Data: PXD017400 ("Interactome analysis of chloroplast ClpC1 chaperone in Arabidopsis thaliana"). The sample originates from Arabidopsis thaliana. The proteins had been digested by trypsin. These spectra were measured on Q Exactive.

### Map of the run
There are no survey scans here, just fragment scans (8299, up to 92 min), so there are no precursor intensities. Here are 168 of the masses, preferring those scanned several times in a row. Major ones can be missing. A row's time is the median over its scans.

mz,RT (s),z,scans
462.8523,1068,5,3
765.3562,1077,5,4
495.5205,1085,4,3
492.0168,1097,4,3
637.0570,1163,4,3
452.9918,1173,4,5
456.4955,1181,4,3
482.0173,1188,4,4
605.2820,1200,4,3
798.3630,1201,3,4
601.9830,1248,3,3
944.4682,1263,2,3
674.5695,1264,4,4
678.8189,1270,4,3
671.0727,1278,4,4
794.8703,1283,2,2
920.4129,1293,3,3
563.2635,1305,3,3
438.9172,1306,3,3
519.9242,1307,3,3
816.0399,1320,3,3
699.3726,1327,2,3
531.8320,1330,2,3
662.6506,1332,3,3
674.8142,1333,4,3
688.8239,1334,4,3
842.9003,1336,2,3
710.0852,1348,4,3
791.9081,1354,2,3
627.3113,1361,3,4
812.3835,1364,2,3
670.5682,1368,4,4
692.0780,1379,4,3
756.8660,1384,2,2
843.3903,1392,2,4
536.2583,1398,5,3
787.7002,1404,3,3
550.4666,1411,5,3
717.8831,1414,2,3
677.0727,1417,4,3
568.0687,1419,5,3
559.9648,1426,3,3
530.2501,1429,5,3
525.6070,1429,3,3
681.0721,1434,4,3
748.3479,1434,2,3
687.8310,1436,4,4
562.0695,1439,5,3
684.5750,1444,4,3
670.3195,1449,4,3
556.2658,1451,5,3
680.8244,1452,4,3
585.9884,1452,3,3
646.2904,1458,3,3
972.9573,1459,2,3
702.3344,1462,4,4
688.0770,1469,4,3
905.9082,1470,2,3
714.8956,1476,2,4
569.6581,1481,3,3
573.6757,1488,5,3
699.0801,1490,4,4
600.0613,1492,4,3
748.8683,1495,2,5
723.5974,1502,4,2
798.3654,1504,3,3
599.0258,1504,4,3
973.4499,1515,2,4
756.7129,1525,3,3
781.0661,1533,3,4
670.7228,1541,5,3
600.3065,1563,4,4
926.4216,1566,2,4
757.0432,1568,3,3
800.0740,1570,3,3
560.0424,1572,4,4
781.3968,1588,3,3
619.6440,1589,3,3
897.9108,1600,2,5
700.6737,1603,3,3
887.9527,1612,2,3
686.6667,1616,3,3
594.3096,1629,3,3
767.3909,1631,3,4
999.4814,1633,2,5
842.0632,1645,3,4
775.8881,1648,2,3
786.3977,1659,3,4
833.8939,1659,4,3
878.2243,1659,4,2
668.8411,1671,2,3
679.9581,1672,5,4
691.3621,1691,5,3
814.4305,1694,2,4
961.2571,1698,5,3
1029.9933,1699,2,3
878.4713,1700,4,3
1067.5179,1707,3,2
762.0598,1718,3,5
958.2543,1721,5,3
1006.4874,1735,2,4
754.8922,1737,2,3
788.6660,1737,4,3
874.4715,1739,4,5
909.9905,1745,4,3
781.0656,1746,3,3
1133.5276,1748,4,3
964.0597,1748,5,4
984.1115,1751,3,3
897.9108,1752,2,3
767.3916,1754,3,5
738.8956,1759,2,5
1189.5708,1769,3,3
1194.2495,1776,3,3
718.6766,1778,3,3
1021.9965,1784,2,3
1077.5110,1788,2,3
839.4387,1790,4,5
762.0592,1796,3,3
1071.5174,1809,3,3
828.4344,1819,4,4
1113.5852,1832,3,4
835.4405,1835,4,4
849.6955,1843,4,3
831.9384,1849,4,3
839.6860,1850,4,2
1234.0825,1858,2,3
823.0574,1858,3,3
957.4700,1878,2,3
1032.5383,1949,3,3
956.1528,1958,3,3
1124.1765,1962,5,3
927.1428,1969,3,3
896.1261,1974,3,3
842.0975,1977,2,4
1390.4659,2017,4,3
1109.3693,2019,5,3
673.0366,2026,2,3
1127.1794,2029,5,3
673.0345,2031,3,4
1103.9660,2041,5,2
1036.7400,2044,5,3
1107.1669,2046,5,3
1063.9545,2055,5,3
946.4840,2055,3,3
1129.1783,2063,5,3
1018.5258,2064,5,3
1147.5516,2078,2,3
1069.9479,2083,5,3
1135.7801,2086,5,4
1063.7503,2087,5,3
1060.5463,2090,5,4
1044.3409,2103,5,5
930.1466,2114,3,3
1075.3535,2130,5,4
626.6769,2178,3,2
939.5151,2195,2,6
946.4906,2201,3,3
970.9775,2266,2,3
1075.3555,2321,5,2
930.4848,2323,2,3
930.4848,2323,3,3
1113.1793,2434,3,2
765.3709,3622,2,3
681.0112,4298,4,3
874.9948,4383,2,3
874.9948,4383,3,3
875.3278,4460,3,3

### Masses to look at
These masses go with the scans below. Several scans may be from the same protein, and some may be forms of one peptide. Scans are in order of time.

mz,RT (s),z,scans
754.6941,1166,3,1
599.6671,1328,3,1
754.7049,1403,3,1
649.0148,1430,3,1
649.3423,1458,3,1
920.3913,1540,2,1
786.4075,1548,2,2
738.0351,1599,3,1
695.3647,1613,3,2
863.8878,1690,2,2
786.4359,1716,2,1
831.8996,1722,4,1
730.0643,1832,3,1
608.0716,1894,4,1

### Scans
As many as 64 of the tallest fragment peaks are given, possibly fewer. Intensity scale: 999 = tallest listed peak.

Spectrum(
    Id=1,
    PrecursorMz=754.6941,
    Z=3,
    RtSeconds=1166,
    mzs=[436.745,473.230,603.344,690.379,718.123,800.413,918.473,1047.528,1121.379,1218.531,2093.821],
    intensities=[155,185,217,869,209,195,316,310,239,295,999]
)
Best match: LDVNKETGDNEEDISIQSQK
Certainty: 90%
Competing matches: none close
From: Emb1703 (AXX17_At3g56080, A0A178VIL5)
Labelled peaks: y5 603.344, y6 +S 690.379, y9 +EDI 1047.528, b7 800.413, y4-NH3 473.230

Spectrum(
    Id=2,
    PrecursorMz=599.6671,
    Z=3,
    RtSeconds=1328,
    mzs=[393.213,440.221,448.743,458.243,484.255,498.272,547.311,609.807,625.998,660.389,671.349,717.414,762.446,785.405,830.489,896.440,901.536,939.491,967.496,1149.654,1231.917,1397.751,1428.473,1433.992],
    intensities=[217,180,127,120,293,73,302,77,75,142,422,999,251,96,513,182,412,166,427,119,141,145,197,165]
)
Best match: SGELRQPQALGISAELK
Certainty: 90%
Competing matches: none close
From: Ferredoxin C 2, chloroplastic (FDC2, Q9C7Y4)
Labelled peaks: y5 547.311, y6 +I 660.389, y7 +G 717.414, y8 +L 830.489, y9 +A 901.536, y14(2+) 762.446, b6 671.349, b9 +PQA 967.496, b9(2+) 484.255, b8-NH3(2+) 440.221

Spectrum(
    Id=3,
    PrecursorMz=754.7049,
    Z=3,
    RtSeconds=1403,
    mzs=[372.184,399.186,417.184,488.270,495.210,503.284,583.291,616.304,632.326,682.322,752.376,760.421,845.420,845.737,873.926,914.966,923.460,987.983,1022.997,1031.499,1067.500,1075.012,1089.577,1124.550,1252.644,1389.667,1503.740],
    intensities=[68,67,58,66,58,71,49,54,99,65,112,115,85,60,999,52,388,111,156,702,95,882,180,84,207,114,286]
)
Best match: LSSEVGWNHYDTIKELENK
Certainty: 99%
Competing matches: none close
From: Large ribosomal subunit protein uL13z (RPL13AA, Q9SFU1)
Labelled peaks: y4 503.284, y5 +E 632.326, y6 +K 760.421, y9 +DTI 1089.577, y10 +Y 1252.644, y12 +NH 1503.740, y12(2+) 752.376, y13(2+) +W 845.420, y14(2+) +G 873.926, y15(2+) +V 923.460, y16(2+) +E 987.983, y17(2+) +S 1031.499, y18(2+) +S 1075.012, y3-H2O 372.184, b4-H2O 399.186, internal GWNH 495.210

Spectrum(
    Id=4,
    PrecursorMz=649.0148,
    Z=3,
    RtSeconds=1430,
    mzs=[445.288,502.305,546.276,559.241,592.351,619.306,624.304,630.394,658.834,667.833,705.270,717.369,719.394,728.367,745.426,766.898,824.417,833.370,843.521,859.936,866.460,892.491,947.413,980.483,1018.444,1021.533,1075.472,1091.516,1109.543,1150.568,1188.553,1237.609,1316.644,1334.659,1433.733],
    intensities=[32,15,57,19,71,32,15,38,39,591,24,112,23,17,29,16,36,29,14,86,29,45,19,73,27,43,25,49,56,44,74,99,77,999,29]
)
Best match: IIADVVPSEEFDKNAGIK
Certainty: 99%
Competing matches: none close
From: ATP-dependent Clp protease proteolytic subunit-related protein 3, chloroplastic (CLPR3, Q8L770)
Labelled peaks: y5 502.305, y6 +K 630.394, y7 +D 745.426, y8 +F 892.491, y9 +E 1021.533, y10 +E 1150.568, y11 +S 1237.609, y11(2+) 619.306, y12 +P 1334.659, y12(2+) 667.833, y13 +V 1433.733, y13(2+) 717.369, y14(2+) +V 766.898, y15(2+) +D 824.417, y16(2+) +A 859.936, y12-H2O 1316.644, y12-H2O(2+) 658.834, internal PSEEFD 705.270

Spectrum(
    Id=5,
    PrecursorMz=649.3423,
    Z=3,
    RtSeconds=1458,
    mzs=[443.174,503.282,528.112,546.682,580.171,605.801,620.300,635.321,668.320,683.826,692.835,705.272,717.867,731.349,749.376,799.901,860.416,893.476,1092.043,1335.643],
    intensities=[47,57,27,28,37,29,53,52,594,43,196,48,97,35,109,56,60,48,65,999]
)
Compared with scan 4, the neutral mass is about 0.98 Da heavier. Moved by the same mass, divided by the ion's charge: that scan's y5 to 503.282, y8 to 893.476, y12 to 1335.643, y12(2+) to 668.320, y13(2+) to 717.867.
Best match: IIADVVPSEEFDKN[Deamidated]AGIK
Certainty: 85%
Competing matches: another sequence or form (confidence 15%)
From: ATP-dependent Clp protease proteolytic subunit-related protein 3, chloroplastic (CLPR3, Q8L770)
Labelled peaks: y5 503.282, y8 +FDK 893.476, y12 1335.643, y12(2+) 668.320, y13(2+) +V 717.867, y16(2+) +ADV 860.416, internal PSEE 443.174, internal PSEEFD 705.272

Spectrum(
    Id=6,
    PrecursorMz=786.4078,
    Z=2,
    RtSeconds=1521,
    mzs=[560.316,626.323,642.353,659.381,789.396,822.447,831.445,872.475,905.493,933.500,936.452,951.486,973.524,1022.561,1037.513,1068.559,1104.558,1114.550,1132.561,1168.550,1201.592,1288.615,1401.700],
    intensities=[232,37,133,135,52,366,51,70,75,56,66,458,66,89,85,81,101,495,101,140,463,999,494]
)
Best match: AVLSSYEYVSQGLR
Certainty: 99%
Competing matches: none close
From: Ribulose bisphosphate carboxylase/oxygenase activase, chloroplastic (RCA, P10896)
Labelled peaks: y5 560.316, y6 +V 659.381, y7 +Y 822.447, y8 +E 951.486, y9 +Y 1114.550, y10 +S 1201.592, y11 +S 1288.615, y12 +L 1401.700, y6-NH3 642.353

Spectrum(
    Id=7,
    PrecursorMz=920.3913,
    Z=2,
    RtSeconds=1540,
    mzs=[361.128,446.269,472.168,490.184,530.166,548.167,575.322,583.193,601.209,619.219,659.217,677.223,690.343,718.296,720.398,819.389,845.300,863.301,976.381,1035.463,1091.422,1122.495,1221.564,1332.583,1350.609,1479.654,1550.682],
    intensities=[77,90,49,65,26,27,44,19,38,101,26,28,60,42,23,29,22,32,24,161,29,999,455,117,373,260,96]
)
Best match: SSDAEEVSDTEDEWLK
Certainty: 99%
Competing matches: none close
From: At5g52960 (MNB8.2, Q9LVV6)
Labelled peaks: y3 +WLK 446.269, y4 +E 575.322, y5 +D 690.343, y6 +E 819.389, y8 +DT 1035.463, y9 +S 1122.495, y10 +V 1221.564, y11 +E 1350.609, y12 +E 1479.654, y13 +A 1550.682, b5 490.184, b6 +E 619.219, b7 +V 718.296, y11-H2O 1332.583, b5-H2O 472.168, b6-H2O 601.209

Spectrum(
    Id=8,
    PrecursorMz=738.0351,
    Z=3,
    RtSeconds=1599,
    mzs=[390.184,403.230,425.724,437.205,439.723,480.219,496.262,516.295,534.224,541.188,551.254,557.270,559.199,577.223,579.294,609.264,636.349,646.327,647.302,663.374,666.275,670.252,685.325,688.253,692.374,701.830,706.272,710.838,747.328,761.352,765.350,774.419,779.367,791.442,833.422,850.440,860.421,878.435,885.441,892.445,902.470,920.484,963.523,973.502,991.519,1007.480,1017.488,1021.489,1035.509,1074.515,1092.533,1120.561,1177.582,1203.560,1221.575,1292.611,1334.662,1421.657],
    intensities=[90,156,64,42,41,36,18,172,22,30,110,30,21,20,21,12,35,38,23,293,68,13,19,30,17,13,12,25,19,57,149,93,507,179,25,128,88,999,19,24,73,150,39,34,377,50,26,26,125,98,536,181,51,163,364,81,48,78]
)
Best match: LGEHNIDVLEGN[Deamidated]EQFINAAK
Certainty: 99%
Competing matches: none close
From: Trypsin (P00761, Sus scrofa), a common contaminant
Labelled peaks: y4 403.230, y6 +FI 663.374, y7 +Q 791.442, y8 +E 920.484, y9 +N[Deamidated] 1035.509, y10 +G 1092.533, y11 +E 1221.575, y12 +L 1334.662, y18(2+) 1021.489, b5 551.254, b7 +ID 779.367, b7(2+) 390.184, b8 +V 878.435, b8(2+) 439.723, b9 +L 991.519, b9(2+) 496.262, b10 +E 1120.561, b11 +G 1177.582, b12 +N[Deamidated] 1292.611, b13 +E 1421.657, y7-NH3 774.419, y8-H2O 902.470, y9-H2O 1017.488, y10-H2O 1074.515, y11-H2O 1203.560, b5-NH3 534.224, b6-H2O 646.327, b7-H2O 761.352, b8-H2O 860.421, b9-H2O 973.502, a8 850.440, a9 963.523, internal HNID 480.219

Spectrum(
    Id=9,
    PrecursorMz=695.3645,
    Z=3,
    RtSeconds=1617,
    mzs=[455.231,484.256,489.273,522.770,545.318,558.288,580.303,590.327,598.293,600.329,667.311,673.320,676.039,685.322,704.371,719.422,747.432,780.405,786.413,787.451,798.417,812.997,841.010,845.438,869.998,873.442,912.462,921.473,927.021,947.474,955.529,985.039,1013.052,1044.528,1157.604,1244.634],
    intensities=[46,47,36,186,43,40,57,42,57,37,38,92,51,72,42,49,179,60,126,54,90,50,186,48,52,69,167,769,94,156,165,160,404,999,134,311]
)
Best match: NKPLYSHSLPC[Carbamidomethyl]IEAWLR
Certainty: 90%
Competing matches: none close
From: At5g52960 (MNB8.2, Q9LVV6)
Labelled peaks: y4 545.318, y6 +IE 787.451, y7 +C[Carbamidomethyl] 947.474, y8 +P 1044.528, y8(2+) 522.770, y9 +L 1157.604, y10 +S 1244.634, y15(2+) 921.473, y15-H2O(2+) 912.462, b8-H2O(2+) 455.231, internal LPC[Carbamidomethyl]I 484.256, internal PLYSH 598.293

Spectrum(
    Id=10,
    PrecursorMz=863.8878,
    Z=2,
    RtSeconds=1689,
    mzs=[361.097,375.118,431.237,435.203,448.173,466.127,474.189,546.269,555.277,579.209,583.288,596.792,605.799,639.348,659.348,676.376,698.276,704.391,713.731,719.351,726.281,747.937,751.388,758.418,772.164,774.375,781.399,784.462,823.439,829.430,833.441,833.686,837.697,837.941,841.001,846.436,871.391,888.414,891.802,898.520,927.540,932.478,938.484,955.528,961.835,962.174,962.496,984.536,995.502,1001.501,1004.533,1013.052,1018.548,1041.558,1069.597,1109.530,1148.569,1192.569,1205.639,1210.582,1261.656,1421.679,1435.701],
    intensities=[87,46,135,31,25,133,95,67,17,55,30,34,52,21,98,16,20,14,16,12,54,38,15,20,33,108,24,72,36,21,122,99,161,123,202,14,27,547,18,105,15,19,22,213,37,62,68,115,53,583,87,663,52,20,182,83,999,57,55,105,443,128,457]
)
Best match: MC[Carbamidomethyl]C[Propionamide]LFINDLDAGAGR
Certainty: 90%
Competing matches: none close
From: Ribulose bisphosphate carboxylase/oxygenase activase, chloroplastic (RCA, P10896)
Labelled peaks: y5 431.237, y6 +D 546.269, y7 +L 659.348, y8 +D 774.375, y9 +N 888.414, y10 +I 1001.501, y11 +F 1148.569, y12 +L 1261.656, y13 +C[Propionamide] 1435.701, b3 +MC[Carbamidomethyl]C[Propionamide] 466.127, b4 +L 579.209, b5 +F 726.281, y9-NH3 871.391, internal C[Propionamide]LF 435.203

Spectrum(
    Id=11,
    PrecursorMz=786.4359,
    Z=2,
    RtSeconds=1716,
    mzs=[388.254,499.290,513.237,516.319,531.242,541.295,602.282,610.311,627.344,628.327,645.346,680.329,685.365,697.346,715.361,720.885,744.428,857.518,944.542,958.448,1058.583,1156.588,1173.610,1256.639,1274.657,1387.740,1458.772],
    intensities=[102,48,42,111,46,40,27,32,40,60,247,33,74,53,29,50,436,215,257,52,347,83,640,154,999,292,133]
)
Best match: IALTDNSIVEQALGK
Certainty: 99%
Competing matches: none close
From: Large ribosomal subunit protein uL30y (RPL7B, P60040)
Labelled peaks: y4 388.254, y5 +Q 516.319, y6 +E 645.346, y7 +V 744.428, y8 +I 857.518, y9 +S 944.542, y10 +N 1058.583, y11 +D 1173.610, y12 +T 1274.657, y13 +L 1387.740, y14 +A 1458.772, b6 628.327, b7 +S 715.361, y5-NH3 499.290, y6-H2O 627.344, y11-NH3 1156.588, y12-H2O 1256.639, y13-H2O(2+) 685.365, y14-H2O(2+) 720.885, b6-H2O 610.311, b7-H2O 697.346

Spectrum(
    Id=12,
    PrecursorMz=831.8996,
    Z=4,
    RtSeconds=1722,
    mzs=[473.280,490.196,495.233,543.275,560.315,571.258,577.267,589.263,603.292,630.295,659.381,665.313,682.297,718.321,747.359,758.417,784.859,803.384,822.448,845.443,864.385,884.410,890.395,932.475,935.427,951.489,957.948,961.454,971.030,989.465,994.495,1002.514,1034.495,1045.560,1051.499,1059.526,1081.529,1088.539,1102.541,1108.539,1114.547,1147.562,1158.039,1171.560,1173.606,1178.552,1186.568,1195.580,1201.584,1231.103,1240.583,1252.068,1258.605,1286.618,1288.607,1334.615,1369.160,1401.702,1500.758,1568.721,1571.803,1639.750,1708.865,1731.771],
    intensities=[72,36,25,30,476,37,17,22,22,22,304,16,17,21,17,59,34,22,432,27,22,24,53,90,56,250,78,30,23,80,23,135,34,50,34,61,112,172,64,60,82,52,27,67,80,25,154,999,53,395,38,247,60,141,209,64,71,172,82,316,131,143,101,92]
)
Against scan 6, the neutral mass is about 1752.77 Da heavier. The peaks in common include that scan's y5, y6, y7, y8, y9, y10, y11 and y12.
Best match: GMVDSVFQAPMGTGTHHAVLSSYEYVSQGLR
Certainty: 99%
Competing matches: none close
From: Ribulose bisphosphate carboxylase/oxygenase activase, chloroplastic (RCA, P10896)
Labelled peaks: y4 473.280, y5 +S 560.315, y6 +V 659.381, y7 +Y 822.448, y8 +E 951.489, y9 +Y 1114.547, y10 +S 1201.584, y11 +S 1288.607, y12 +L 1401.702, y13 +V 1500.758, y14 +A 1571.803, y15 +H 1708.865, y18(2+) +GTH 1002.514, y20(2+) +GT 1081.529, y22(2+) +PM 1195.580, y23(2+) +A 1231.103, b5 490.196, b6 +V 589.263, b8 +FQ 864.385, b9 +A 935.427, b24(2+) 1252.068, y22-H2O(2+) 1186.568, y24-NH3(2+) 1286.618, b6-H2O 571.258, b7-H2O 718.321, b23-H2O(2+) 1178.552

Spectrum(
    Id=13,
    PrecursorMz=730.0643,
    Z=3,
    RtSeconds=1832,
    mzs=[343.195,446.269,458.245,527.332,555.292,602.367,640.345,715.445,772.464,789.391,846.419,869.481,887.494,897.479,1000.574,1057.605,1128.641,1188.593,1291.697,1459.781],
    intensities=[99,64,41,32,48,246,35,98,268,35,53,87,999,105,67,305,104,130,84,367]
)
Best match: AAVTPAFAPAYAGIN[Deamidated]GLGVSLAR
Certainty: 99%
Competing matches: none close
From: Germin-like protein subfamily 3 member 3 (GER3, P94072)
Labelled peaks: y4 446.269, y6 +GV 602.367, y7 +L 715.445, y8 +G 772.464, y9 +N[Deamidated] 887.494, y10 +I 1000.574, y11 +G 1057.605, y12 +A 1128.641, y13 +Y 1291.697, y15 +PA 1459.781, b4 343.195, b10 897.479, b13 +YAG 1188.593, y5-H2O 527.332, y9-H2O 869.481, b7-H2O 640.345, internal PAFAPA 555.292

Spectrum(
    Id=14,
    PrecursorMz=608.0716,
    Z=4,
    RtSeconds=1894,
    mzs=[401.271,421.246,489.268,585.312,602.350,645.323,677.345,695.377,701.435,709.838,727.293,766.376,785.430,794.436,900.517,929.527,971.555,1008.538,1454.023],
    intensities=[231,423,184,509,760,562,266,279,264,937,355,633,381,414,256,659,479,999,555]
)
Best match: HGIIC[Carbamidomethyl]TEDLIHEILTVGPHFK
Certainty: 90%
Competing matches: none close
From: Large ribosomal subunit protein uL30y (RPL7B, P60040)
Labelled peaks: y5 585.312, y7 +TV 785.430, b11(2+) 645.323, b12(2+) +E 709.838, b13(2+) +I 766.376
Probable co-eluting peptide: VPTPNVSVVDLVINVEK (3+), giving y4 489.268, y5 602.350, b8 794.436, y8 929.527, b10 1008.538

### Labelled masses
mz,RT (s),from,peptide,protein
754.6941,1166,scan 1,LDVNKETGDNEEDISIQSQK,Emb1703 (A0A178VIL5)
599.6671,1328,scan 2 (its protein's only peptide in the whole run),SGELRQPQALGISAELK,FDC2 (rests on one peptide)
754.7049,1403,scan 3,LSSEVGWNHYDTIKELENK,RPL13AA
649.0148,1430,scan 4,IIADVVPSEEFDKNAGIK,CLPR3
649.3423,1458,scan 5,IIADVVPSEEFDKN[Deamidated]AGIK,CLPR3
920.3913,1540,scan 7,SSDAEEVSDTEDEWLK,MNB8.2
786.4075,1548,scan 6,AVLSSYEYVSQGLR,RCA
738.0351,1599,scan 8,LGEHNIDVLEGN[Deamidated]EQFINAAK,"Trypsin (P00761) of Sus scrofa, a contaminant"
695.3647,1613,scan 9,NKPLYSHSLPC[Carbamidomethyl]IEAWLR,MNB8.2
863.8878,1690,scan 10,MC[Carbamidomethyl]C[Propionamide]LFINDLDAGAGR,RCA
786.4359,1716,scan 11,IALTDNSIVEQALGK,RPL7B
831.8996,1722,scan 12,GMVDSVFQAPMGTGTHHAVLSSYEYVSQGLR,RCA
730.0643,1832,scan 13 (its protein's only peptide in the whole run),AAVTPAFAPAYAGIN[Deamidated]GLGVSLAR,GER3 (rests on one peptide)
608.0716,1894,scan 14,HGIIC[Carbamidomethyl]TEDLIHEILTVGPHFK,RPL7B

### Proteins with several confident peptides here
- Scans 6, 10 and 12: 3 peptides of Ribulose bisphosphate carboxylase/oxygenase activase, chloroplastic (RCA, P10896). These scans cover residues 90-120 and 222-236 of its 474 residues.
- Scans 7 and 9: 2 peptides of At5g52960 (MNB8.2, Q9LVV6). These scans cover residues 64-79 and 85-101 of its 170 residues.
- Scans 11 and 14: 2 peptides of Large ribosomal subunit protein uL30y (RPL7B, P60040). These scans cover residues 161-196 of its 242 residues.